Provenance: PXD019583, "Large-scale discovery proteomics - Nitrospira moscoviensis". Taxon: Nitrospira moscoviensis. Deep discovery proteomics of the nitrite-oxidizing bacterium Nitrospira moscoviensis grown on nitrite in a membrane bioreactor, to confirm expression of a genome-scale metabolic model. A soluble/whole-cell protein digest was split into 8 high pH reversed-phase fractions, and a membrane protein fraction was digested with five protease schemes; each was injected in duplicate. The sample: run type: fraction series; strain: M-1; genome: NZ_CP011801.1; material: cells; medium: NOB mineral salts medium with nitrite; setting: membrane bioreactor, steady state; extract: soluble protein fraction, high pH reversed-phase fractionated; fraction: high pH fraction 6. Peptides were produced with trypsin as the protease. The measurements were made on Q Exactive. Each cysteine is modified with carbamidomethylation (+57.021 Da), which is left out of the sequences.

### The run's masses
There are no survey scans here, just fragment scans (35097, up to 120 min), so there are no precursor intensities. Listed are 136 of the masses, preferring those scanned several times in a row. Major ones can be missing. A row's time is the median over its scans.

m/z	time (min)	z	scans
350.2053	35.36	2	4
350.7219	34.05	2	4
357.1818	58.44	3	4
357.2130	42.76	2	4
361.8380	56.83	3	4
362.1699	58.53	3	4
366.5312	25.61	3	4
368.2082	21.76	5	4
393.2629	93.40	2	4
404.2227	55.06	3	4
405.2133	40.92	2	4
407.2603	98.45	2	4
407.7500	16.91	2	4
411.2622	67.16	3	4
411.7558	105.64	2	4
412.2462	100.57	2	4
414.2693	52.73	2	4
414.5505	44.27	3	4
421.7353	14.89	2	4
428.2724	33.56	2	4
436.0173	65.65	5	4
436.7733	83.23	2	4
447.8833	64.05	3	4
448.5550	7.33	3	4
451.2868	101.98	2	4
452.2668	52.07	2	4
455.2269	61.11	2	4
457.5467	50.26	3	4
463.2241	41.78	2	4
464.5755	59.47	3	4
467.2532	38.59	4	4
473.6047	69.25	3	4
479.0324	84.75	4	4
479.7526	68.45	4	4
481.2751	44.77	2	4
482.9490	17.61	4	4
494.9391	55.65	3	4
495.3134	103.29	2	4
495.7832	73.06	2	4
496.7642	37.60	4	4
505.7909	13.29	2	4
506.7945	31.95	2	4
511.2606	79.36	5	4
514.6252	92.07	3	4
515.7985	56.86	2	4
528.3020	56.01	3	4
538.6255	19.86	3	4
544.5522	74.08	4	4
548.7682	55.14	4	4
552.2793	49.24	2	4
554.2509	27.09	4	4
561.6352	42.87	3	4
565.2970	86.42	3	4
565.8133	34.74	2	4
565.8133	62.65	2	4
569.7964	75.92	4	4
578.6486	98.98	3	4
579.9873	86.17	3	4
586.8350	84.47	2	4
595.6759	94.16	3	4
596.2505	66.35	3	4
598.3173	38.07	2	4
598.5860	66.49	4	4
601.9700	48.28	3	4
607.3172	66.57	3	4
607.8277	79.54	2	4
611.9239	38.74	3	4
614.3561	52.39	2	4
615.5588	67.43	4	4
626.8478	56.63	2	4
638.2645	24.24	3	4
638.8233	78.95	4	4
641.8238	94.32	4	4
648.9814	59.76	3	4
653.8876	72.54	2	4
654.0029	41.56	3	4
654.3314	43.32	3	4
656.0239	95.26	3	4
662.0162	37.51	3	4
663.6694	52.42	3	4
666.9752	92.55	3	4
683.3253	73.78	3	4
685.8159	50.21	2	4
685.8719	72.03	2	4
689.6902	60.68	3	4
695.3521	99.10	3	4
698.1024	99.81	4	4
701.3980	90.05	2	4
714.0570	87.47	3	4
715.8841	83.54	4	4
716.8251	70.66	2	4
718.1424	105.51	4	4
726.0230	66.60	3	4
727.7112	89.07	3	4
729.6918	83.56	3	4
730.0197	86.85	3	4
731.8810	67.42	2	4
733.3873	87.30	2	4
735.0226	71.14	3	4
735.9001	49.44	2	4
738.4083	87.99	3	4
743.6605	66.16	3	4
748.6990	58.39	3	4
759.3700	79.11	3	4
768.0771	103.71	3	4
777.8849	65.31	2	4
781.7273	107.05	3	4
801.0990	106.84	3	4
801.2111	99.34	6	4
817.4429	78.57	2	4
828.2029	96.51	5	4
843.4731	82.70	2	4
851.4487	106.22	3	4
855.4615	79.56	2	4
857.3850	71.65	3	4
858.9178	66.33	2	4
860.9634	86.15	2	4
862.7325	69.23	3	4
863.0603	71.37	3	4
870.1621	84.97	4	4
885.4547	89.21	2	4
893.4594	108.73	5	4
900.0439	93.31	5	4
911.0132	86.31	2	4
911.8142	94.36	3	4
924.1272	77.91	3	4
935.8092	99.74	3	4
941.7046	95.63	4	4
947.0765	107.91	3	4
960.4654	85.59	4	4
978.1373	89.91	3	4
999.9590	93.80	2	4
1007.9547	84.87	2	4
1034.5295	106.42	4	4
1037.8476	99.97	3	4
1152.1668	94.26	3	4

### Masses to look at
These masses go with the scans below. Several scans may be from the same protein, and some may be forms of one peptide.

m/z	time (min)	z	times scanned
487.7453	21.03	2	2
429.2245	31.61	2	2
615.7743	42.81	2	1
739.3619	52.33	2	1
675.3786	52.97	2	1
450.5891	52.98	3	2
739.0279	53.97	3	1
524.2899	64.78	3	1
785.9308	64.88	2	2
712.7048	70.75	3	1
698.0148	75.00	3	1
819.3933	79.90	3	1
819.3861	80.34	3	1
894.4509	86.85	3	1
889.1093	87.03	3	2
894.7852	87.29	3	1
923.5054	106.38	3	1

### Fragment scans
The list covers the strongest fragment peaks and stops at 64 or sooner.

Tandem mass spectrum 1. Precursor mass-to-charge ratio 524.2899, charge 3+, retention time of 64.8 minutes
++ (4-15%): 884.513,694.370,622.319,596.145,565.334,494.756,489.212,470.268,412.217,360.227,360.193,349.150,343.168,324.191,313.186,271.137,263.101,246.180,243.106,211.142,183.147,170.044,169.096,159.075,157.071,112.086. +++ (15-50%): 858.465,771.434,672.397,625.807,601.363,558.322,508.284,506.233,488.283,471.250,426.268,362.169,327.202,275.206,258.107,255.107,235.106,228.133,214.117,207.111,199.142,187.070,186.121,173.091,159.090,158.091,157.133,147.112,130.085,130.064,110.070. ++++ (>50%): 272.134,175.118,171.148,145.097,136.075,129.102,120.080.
First choice: VVLNVGMGEAIQNVK (confidence 99%)
From: Large ribosomal subunit protein uL5 (rplE, A0A0K2G9J7)
Annotation: {"147.112": "y1", "246.180": "y2", "360.227": "y3", "488.283": "y4", "601.363": "y5", "672.397": "y6", "858.465": "y8", "199.142": "b2", "426.268": "b4", "129.102": "y1-H2O", "130.085": "y1-NH3", "470.268": "y4-H2O", "471.250": "y4-NH3", "565.334": "b6-NH3", "171.148": "a2", "258.107": "int GEA", "271.137": "int NVG", "313.186": "int AIQ", "327.202": "int VLN"}

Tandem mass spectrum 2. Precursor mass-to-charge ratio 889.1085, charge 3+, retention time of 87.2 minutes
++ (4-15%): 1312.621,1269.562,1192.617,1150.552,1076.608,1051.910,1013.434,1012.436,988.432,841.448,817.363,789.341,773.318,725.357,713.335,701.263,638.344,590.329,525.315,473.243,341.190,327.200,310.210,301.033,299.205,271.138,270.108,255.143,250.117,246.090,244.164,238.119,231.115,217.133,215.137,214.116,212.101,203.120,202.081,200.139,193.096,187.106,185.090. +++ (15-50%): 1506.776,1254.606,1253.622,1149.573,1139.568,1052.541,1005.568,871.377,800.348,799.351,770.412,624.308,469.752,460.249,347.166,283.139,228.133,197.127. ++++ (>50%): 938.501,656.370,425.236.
First choice: AVGVNMNMAPVLDVNSNPANPVIGDR isolated at M+1 (confidence 95%)
From: Beta-N-acetylglucosaminidase (nagZ, A0A0K2G6R4)
Annotation: {"347.166": "y3", "460.249": "y4", "656.370": "y6", "770.412": "y7", "841.448": "y8", "938.501": "y9", "469.752": "y9^2", "1052.541": "y10", "1139.568": "y11", "1253.622": "y12", "228.133": "b3", "327.200": "b4", "817.363": "b8", "1312.621": "b13", "725.357": "y14-H2O^2", "799.351": "b8-H2O", "800.348": "b8-NH3", "871.377": "b9-NH3", "200.139": "a3", "299.205": "a4", "197.127": "int PV", "202.081": "int NS", "212.101": "int NP", "214.116": "int VN", "246.090": "int NM", "271.138": "int GVN", "283.139": "int NPA", "310.210": "int PVL", "425.236": "int PVLD", "638.344": "int PVLDVN"}

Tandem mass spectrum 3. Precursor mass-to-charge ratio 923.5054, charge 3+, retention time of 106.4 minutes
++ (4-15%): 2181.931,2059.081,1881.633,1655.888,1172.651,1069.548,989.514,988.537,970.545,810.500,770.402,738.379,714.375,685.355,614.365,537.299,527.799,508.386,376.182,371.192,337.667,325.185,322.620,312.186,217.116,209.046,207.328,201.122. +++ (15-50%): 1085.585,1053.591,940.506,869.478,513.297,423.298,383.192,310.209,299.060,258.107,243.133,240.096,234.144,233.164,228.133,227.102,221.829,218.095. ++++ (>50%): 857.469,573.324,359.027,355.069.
First choice: VAGAELSQLAIEQLFIDLGVQPEISK (confidence 90%)
From: Thiopurine S-methyltransferase (tpm, A0A0K2GB89)
Annotation: {"234.144": "y2", "573.324": "y5", "857.469": "y8", "970.545": "y9", "1085.585": "y10", "228.133": "b3", "869.478": "b9", "940.506": "b10", "1053.591": "b11", "217.116": "y2-NH3", "738.379": "b8-H2O", "240.096": "int GAE-H2O", "258.107": "int GAE", "325.185": "int VQP", "371.192": "int IEQ"}

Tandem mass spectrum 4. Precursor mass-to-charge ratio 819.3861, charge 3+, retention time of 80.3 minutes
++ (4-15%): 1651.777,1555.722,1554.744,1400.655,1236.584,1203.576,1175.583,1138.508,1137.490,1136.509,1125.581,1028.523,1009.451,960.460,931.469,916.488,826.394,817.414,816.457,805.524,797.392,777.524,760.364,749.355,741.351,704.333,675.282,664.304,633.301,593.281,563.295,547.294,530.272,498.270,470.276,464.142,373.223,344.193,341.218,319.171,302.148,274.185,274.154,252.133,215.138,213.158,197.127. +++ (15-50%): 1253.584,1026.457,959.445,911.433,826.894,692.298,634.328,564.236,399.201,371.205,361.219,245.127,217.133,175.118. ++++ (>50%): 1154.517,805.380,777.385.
First choice: RYEDAGIPGPFVQDNYSWSVR (confidence 99%)
From: dTDP-4-dehydrorhamnose 3,5-epimerase (rmlC, A0A0K2GIC6)
Annotation: {"175.118": "y1", "274.185": "y2", "361.219": "y3", "547.294": "y4", "274.154": "y4^2", "634.328": "y5", "797.392": "y6", "399.201": "y6^2", "911.433": "y7", "1026.457": "y8", "1154.517": "y9", "1253.584": "y10", "1400.655": "y11", "749.355": "y12^2", "1651.777": "y14", "826.394": "y14^2", "564.236": "b4", "692.298": "b6", "805.380": "b7", "959.445": "b9", "1203.576": "b11", "344.193": "y3-NH3", "530.272": "y4-NH3", "1136.509": "y9-H2O", "1137.490": "y9-NH3", "593.281": "b11-H2O^2", "664.304": "a6", "777.385": "a7", "1175.583": "a11", "217.133": "int PF-CO", "245.127": "int PF", "252.133": "int PGP", "302.148": "int GPF", "498.270": "int PGPFV", "826.894": "y14^2 M+1"}

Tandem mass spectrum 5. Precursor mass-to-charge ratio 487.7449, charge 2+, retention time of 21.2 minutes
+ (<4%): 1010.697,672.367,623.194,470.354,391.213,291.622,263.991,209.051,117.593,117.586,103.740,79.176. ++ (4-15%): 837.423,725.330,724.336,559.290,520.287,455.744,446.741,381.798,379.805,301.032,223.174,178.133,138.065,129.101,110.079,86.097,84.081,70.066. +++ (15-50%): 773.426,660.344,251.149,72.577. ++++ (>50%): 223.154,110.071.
First choice: HLGM(ox)PFRT (confidence 90%)
From: Large ribosomal subunit protein uL5 (rplE, A0A0K2G9J7)
Annotation: {"520.287": "y4", "724.336": "y6", "837.423": "y7", "251.149": "b2", "660.344": "y6-CH4SO", "773.426": "y7-CH4SO", "223.154": "a2", "70.066": "Imm-P", "86.097": "Imm-L/I", "110.071": "Imm-H"}

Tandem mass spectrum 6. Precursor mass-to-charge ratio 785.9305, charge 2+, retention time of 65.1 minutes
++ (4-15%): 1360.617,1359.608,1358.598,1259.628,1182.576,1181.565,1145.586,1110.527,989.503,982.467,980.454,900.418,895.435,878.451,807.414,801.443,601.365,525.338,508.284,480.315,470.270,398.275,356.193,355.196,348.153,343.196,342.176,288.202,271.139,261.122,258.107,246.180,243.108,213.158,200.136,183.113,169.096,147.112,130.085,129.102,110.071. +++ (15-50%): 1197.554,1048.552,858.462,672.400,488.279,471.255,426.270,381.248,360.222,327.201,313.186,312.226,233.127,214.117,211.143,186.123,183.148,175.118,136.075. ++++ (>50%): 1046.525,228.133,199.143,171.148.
Same neutral mass as scan 1, in a different charge state and at about the same time. Shared peaks include scan 1's b4, y1, y2, y3, y4, y5, y6 and y8.
First choice: VVLNVGMGEAIQNVK (confidence 99%)
From: Large ribosomal subunit protein uL5 (rplE, A0A0K2G9J7)
Annotation: {"147.112": "y1", "246.180": "y2", "360.222": "y3", "488.279": "y4", "601.365": "y5", "672.400": "y6", "801.443": "y7", "858.462": "y8", "989.503": "y9", "1046.525": "y10", "1145.586": "y11", "1259.628": "y12", "199.143": "b2", "312.226": "b3", "426.270": "b4", "525.338": "b5", "129.102": "y1-H2O", "130.085": "y1-NH3", "343.196": "y3-NH3", "470.270": "y4-H2O", "471.255": "y4-NH3", "171.148": "a2", "398.275": "a4", "186.123": "int NV-CO", "200.136": "int LN-CO", "213.158": "int VL", "214.117": "int NV", "228.133": "int LN", "243.108": "int QN", "271.139": "int NVG", "313.186": "int AIQ", "327.201": "int VLN", "342.176": "int QNV", "356.193": "int IQN"}
Looks chimeric with: AADEHGLAMVLTGMR (2+), giving y1 175.118, b3 258.107, y7 807.414, y8 878.451, y10 1048.552

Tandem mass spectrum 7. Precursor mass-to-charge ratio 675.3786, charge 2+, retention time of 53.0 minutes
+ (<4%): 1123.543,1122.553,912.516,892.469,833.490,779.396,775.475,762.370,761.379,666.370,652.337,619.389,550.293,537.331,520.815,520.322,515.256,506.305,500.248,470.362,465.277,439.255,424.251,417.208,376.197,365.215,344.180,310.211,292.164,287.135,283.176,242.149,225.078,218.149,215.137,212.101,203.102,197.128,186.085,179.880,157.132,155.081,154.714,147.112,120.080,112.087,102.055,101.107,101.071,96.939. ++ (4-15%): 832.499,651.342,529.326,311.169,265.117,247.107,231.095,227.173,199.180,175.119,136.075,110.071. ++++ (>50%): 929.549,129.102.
First choice: EYKPGGVILFAR (confidence 99%)
From: Beta-N-acetylglucosaminidase (nagZ, A0A0K2G6R4)
Annotation: {"175.119": "y1", "506.305": "y4", "619.389": "y5", "775.475": "y7", "832.499": "y8", "929.549": "y9", "465.277": "y9^2", "529.326": "y10^2", "376.197": "y3-NH3", "912.516": "y9-NH3", "520.815": "y10-NH3^2", "500.248": "b4-H2O", "102.055": "a1", "265.117": "a2", "666.370": "precursor-H2O^2", "212.101": "int PGG", "283.176": "int KPG", "311.169": "int PGGV", "424.251": "int PGGVI", "101.107": "Imm-K", "112.087": "Imm-R-NH3", "120.080": "Imm-F", "136.075": "Imm-Y"}
Looks chimeric with: ILTEIQTGQFAK (2+), giving y1 147.112, y2 218.149, b2 227.173, y3 365.215, y5 550.293, y6 651.342, y7 779.396

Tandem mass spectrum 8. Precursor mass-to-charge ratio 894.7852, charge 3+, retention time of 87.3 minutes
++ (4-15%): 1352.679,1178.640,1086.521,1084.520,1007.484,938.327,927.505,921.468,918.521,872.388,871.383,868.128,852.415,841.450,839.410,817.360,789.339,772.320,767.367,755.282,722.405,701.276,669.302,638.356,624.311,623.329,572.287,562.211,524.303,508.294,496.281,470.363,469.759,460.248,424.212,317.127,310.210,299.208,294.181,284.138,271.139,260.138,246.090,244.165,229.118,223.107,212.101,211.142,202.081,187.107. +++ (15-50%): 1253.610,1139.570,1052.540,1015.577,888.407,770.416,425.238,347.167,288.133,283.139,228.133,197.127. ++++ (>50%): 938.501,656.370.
First choice: AVGVNMNMAP(ox)VLDVNSNPANPVIGDR isolated at M+2 (confidence 75%) or AVGVNMNM(ox)APVLDVNSNPANPVIGDR isolated at M+2 (confidence 15%)
From: Beta-N-acetylglucosaminidase (nagZ, A0A0K2G6R4)
Annotation, assuming the first: {"347.167": "y3", "460.248": "y4", "656.370": "y6", "770.416": "y7", "841.450": "y8", "938.501": "y9", "469.759": "y9^2", "1052.540": "y10", "1139.570": "y11", "1253.610": "y12", "1352.679": "y13", "228.133": "b3", "572.287": "b6", "817.360": "b8", "888.407": "b9", "638.356": "y6-H2O", "921.468": "y9-NH3", "424.212": "b5-NH3", "669.302": "b7-NH3", "871.383": "b9-NH3", "197.127": "int PV", "202.081": "int NS", "212.101": "int NP", "229.118": "int LD", "246.090": "int NM", "271.139": "int GVN", "283.139": "int NPA", "310.210": "int PVI", "317.127": "int NMA", "872.388": "b9-NH3 M+1"}

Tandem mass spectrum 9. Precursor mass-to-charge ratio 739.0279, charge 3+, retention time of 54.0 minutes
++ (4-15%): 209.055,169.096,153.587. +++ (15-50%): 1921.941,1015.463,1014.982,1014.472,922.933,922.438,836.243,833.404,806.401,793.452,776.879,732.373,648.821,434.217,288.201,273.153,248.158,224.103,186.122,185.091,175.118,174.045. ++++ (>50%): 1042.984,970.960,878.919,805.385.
First choice: KGSPSFGAWYGTELSAENRR isolated at M+2 (confidence 90%)
From: dTDP-4-dehydrorhamnose 3,5-epimerase (rmlC, A0A0K2GIC6)
Annotation: {"175.118": "y1", "776.879": "y13^2", "805.385": "y14^2", "878.919": "y15^2", "922.438": "y16^2", "970.960": "y17^2", "1014.472": "y18^2", "1042.984": "y19^2", "186.122": "b2", "273.153": "b3", "732.373": "b8", "169.096": "b2-NH3", "185.091": "int SP", "922.933": "y16^2 M+1", "1014.982": "y18^2 M+1"}

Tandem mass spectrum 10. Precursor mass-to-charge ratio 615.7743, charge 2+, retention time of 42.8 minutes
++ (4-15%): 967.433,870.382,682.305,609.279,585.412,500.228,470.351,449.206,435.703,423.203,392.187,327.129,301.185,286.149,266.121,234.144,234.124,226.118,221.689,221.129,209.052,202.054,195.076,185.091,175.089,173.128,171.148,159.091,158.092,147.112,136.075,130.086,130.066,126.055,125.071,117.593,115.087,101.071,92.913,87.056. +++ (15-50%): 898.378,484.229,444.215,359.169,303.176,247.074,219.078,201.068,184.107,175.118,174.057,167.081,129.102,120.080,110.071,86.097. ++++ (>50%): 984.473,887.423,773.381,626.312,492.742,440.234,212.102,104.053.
First choice: MDPNFWHQR (confidence 99%)
From: Thiopurine S-methyltransferase (tpm, A0A0K2GB89)
Annotation: {"175.118": "y1", "303.176": "y2", "440.234": "y3", "626.312": "y4", "773.381": "y5", "887.423": "y6", "444.215": "y6^2", "984.473": "y7", "492.742": "y7^2", "247.074": "b2", "158.092": "y1-NH3", "286.149": "y2-NH3", "423.203": "y3-NH3", "435.703": "y6-NH3^2", "484.229": "y7-NH3^2", "219.078": "a2", "184.107": "int PN-CO", "212.102": "int PN", "266.121": "int HQ", "327.129": "int DPN", "359.169": "int PNF", "682.305": "int PNFWH", "87.056": "Imm-N", "101.071": "Imm-Q", "104.053": "Imm-M", "110.071": "Imm-H", "120.080": "Imm-F", "159.091": "Imm-W"}

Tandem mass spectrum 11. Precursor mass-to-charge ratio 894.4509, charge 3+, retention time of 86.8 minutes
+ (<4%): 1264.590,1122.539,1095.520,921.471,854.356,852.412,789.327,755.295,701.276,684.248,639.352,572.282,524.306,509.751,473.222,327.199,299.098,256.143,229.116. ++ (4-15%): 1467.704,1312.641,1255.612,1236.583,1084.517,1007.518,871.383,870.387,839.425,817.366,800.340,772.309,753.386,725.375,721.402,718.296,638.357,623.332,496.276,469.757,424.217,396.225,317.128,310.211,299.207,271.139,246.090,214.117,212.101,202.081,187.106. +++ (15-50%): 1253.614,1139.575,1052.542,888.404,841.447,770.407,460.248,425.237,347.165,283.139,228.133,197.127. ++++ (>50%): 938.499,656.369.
First choice: AVGVNMNMAP(ox)VLDVNSNPANPVIGDR isolated at M+1 (confidence 90%)
From: Beta-N-acetylglucosaminidase (nagZ, A0A0K2G6R4)
Annotation: {"347.165": "y3", "460.248": "y4", "656.369": "y6", "770.407": "y7", "841.447": "y8", "938.499": "y9", "469.757": "y9^2", "1052.542": "y10", "1139.575": "y11", "1253.614": "y12", "1467.704": "y14", "1255.612": "y24^2", "228.133": "b3", "327.199": "b4", "572.282": "b6", "817.366": "b8", "888.404": "b9", "638.357": "y6-H2O", "753.386": "y7-NH3", "921.471": "y9-NH3", "1122.539": "y11-NH3", "1236.583": "y12-NH3", "424.217": "b5-NH3", "800.340": "b8-NH3", "870.387": "b9-H2O", "871.383": "b9-NH3", "299.207": "a4", "197.127": "int PV", "202.081": "int NS", "212.101": "int NP", "214.117": "int VN", "229.116": "int LD", "246.090": "int NM", "271.139": "int GVN", "283.139": "int NPA", "310.211": "int PVI", "317.128": "int NMA"}

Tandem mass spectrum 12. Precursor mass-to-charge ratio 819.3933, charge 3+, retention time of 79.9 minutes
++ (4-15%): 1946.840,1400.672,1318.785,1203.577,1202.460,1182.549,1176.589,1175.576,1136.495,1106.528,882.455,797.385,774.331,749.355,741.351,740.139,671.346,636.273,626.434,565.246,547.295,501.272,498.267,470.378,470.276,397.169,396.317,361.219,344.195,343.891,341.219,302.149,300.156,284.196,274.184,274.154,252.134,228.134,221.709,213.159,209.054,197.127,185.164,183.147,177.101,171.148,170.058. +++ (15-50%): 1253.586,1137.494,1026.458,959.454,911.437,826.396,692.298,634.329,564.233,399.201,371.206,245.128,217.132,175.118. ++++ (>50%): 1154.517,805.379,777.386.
The same precursor as scan 4 and at about the same time. Shared peaks include scan 4's y6^2, y7, y8, y9, y10, y11, y12^2 and y14^2.
First choice: RYEDAGIPGPFVQDNYSWSVR (confidence 90%)
From: dTDP-4-dehydrorhamnose 3,5-epimerase (rmlC, A0A0K2GIC6)
Annotation: {"175.118": "y1", "274.184": "y2", "361.219": "y3", "547.295": "y4", "274.154": "y4^2", "634.329": "y5", "797.385": "y6", "399.201": "y6^2", "911.437": "y7", "1026.458": "y8", "1154.517": "y9", "1253.586": "y10", "1400.672": "y11", "749.355": "y12^2", "826.396": "y14^2", "564.233": "b4", "692.298": "b6", "805.379": "b7", "959.454": "b9", "1203.577": "b11", "344.195": "y3-NH3", "1136.495": "y9-H2O", "1137.494": "y9-NH3", "777.386": "a7", "1175.576": "a11", "217.132": "int PF-CO", "228.134": "int VQ", "245.128": "int PF", "252.134": "int PGP", "302.149": "int GPF", "498.267": "int PGPFV", "1176.589": "a11 M+1"}

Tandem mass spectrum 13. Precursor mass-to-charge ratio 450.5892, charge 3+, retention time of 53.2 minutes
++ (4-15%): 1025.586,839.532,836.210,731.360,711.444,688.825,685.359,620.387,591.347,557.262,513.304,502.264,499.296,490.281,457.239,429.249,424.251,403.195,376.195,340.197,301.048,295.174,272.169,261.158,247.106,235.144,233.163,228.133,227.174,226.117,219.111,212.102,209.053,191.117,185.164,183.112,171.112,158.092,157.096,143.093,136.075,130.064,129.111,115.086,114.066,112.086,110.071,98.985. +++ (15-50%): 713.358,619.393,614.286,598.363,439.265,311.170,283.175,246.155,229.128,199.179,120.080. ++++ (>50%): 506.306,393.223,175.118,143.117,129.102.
The same neutral mass as scan 7, at another charge and at about the same time. Shared peaks include that scan's y1, y4 and y5.
First choice: EYKPGGVILFAR (confidence 90%)
From: Beta-N-acetylglucosaminidase (nagZ, A0A0K2G6R4)
Annotation: {"175.118": "y1", "246.155": "y2", "393.223": "y3", "506.306": "y4", "619.393": "y5", "158.092": "y1-NH3", "229.128": "y2-NH3", "376.195": "y3-NH3", "403.195": "b3-H2O", "614.286": "b6-H2O", "713.358": "b7-H2O", "129.102": "int GV-CO", "157.096": "int GV", "191.117": "int FA-CO", "199.179": "int IL-CO", "212.102": "int PGG", "219.111": "int FA", "227.174": "int IL", "233.163": "int LF-CO", "261.158": "int LF", "283.175": "int KPG", "311.170": "int PGGV", "340.197": "int KPGG", "424.251": "int PGGVI", "112.086": "Imm-R-NH3", "120.080": "Imm-F", "136.075": "Imm-Y"}
Looks chimeric with: GIGVADKIVNLPR (3+), giving b2 171.112, b3 228.133, y2 272.169, y4 499.296, y5 598.363, y6 711.444

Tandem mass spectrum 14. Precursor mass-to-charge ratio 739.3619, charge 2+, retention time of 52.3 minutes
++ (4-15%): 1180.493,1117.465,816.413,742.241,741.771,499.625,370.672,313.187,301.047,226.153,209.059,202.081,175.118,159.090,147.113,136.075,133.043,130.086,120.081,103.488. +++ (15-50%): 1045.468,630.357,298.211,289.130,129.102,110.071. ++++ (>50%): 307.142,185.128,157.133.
First choice: AILAGCDM(ox)PLICK (confidence 90%)
From: Beta-N-acetylglucosaminidase (nagZ, A0A0K2G6R4)
Annotation: {"147.113": "y1", "307.142": "y2", "630.357": "y5", "1180.493": "y10", "185.128": "b2", "298.211": "b3", "129.102": "y1-H2O", "130.086": "y1-NH3", "289.130": "y2-H2O", "1045.468": "y9-CH4SO", "157.133": "a2", "133.043": "Imm-C(cam)"}

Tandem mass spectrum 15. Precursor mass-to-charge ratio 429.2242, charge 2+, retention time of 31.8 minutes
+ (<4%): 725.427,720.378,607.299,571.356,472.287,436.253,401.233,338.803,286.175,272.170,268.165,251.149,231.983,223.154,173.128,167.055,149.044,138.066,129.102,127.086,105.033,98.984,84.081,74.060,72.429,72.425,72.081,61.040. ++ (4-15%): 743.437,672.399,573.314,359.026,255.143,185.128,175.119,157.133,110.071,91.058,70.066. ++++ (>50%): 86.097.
Compared with scan 5, the neutral mass is about 117.04 Da lighter. Shared peaks include that scan's b2. Shifted by that mass: scan 5's y6 to 607.299 (y5 here), y7 to 720.378 (y6 here).
First choice: HLGMPFR (confidence 90%)
From: Large ribosomal subunit protein uL5 (rplE, A0A0K2G9J7)
Annotation: {"175.119": "y1", "607.299": "y5", "720.378": "y6", "251.149": "b2", "401.233": "y3-H2O", "223.154": "a2", "70.066": "Imm-P", "86.097": "Imm-L/I", "110.071": "Imm-H"}

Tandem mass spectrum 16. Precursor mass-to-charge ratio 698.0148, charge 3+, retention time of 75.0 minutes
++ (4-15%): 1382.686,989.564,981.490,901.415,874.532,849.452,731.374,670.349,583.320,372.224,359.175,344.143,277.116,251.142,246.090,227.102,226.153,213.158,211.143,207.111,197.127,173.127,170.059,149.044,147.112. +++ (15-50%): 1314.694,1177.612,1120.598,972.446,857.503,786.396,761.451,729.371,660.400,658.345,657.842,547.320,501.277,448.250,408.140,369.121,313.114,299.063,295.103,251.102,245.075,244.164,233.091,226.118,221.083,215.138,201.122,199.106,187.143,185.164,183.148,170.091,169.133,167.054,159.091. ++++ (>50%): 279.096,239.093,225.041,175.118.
First choice: YDEVASIHGMDITIVTTAR (confidence 99%)
From: Large ribosomal subunit protein uL5 (rplE, A0A0K2G9J7)
Annotation: {"175.118": "y1", "448.250": "y4", "547.320": "y5", "660.400": "y6", "761.451": "y7", "874.532": "y8", "989.564": "y9", "1120.598": "y10", "1177.612": "y11", "1314.694": "y12", "657.842": "y12^2", "279.096": "b2", "408.140": "b3", "972.446": "b9", "372.224": "y7-H2O^2", "857.503": "y8-NH3", "251.102": "a2", "344.143": "int DEV", "658.345": "y12^2 M+1"}

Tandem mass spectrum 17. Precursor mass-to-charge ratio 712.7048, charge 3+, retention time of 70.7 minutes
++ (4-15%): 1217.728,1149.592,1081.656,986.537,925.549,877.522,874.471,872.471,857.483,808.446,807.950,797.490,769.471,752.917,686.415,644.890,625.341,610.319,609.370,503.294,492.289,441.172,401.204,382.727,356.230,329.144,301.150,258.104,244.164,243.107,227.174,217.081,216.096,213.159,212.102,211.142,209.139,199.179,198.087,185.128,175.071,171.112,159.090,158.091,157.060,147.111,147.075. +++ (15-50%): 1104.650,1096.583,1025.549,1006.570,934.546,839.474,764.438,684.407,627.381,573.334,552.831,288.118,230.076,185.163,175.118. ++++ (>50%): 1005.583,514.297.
First choice: SSTNNQSEALVAGLHIPLER (confidence 99%)
From: Metanogen output domain-containing protein (NITMOv2_2681, A0A0K2GDR8)
Annotation: {"175.118": "y1", "514.297": "y4", "627.381": "y5", "764.438": "y6", "382.727": "y6^2", "877.522": "y7", "934.546": "y8", "1005.583": "y9", "503.294": "y9^2", "1104.650": "y10", "552.831": "y10^2", "1217.728": "y11", "609.370": "y11^2", "644.890": "y12^2", "752.917": "y14^2", "175.071": "b2", "158.091": "y1-NH3", "807.950": "y15-H2O^2", "808.446": "y15-NH3^2", "157.060": "b2-H2O", "258.104": "b3-H2O", "147.075": "a2", "171.112": "int VA", "185.128": "int AL", "185.163": "int LV-CO", "198.087": "int TN-H2O", "211.142": "int IP", "213.159": "int LV", "216.096": "int TN", "217.081": "int SE", "243.107": "int NQ", "288.118": "int SEA", "401.204": "int SEAL"}

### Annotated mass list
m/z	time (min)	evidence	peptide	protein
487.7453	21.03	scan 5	HLGM(ox)PFRT	rplE
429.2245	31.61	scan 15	HLGMPFR	rplE
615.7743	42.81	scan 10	MDPNFWHQR	tpm
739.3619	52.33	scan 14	AILAGCDM(ox)PLICK	nagZ
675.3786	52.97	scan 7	EYKPGGVILFAR	nagZ
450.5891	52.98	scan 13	EYKPGGVILFAR	nagZ
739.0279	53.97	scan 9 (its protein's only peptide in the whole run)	KGSPSFGAWYGTELSAENRR isolated at M+2	rmlC (rests on one peptide)
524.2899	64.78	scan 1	VVLNVGMGEAIQNVK	rplE
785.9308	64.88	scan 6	VVLNVGMGEAIQNVK	rplE
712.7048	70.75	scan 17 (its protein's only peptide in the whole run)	SSTNNQSEALVAGLHIPLER	Metanogen output domain-containing protein (A0A0K2GDR8) (rests on one peptide)
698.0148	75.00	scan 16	YDEVASIHGMDITIVTTAR	rplE
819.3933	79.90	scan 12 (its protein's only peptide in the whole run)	RYEDAGIPGPFVQDNYSWSVR	rmlC (rests on one peptide)
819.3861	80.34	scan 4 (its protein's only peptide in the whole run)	RYEDAGIPGPFVQDNYSWSVR	rmlC (rests on one peptide)
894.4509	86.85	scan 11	AVGVNMNMAP(ox)VLDVNSNPANPVIGDR isolated at M+1	nagZ
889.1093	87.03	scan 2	AVGVNMNMAPVLDVNSNPANPVIGDR isolated at M+1	nagZ
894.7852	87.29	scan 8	AVGVNMNMAP(ox)VLDVNSNPANPVIGDR isolated at M+2 (site uncertain)	nagZ
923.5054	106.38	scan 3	VAGAELSQLAIEQLFIDLGVQPEISK	tpm

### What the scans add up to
- Scans 1, 5, 6, 15 and 16: 4 peptides of Large ribosomal subunit protein uL5 (rplE, A0A0K2G9J7). These scans cover residues 70-84, 179-197 and 208-215 of its 215 residues.
- Scans 2, 7, 8, 11, 13 and 14: 3 peptides of Beta-N-acetylglucosaminidase (nagZ, A0A0K2G6R4). These scans cover residues 31-42, 115-140 and 275-287 of its 367 residues.
- Scans 3 and 10: 2 peptides of Thiopurine S-methyltransferase (tpm, A0A0K2GB89). These scans cover residues 1-9 and 62-87 of its 212 residues.
- Scans 4, 9 and 12: 2 peptides of dTDP-4-dehydrorhamnose 3,5-epimerase (rmlC, A0A0K2GIC6). These scans cover residues 34-54 and 88-107 of its 190 residues.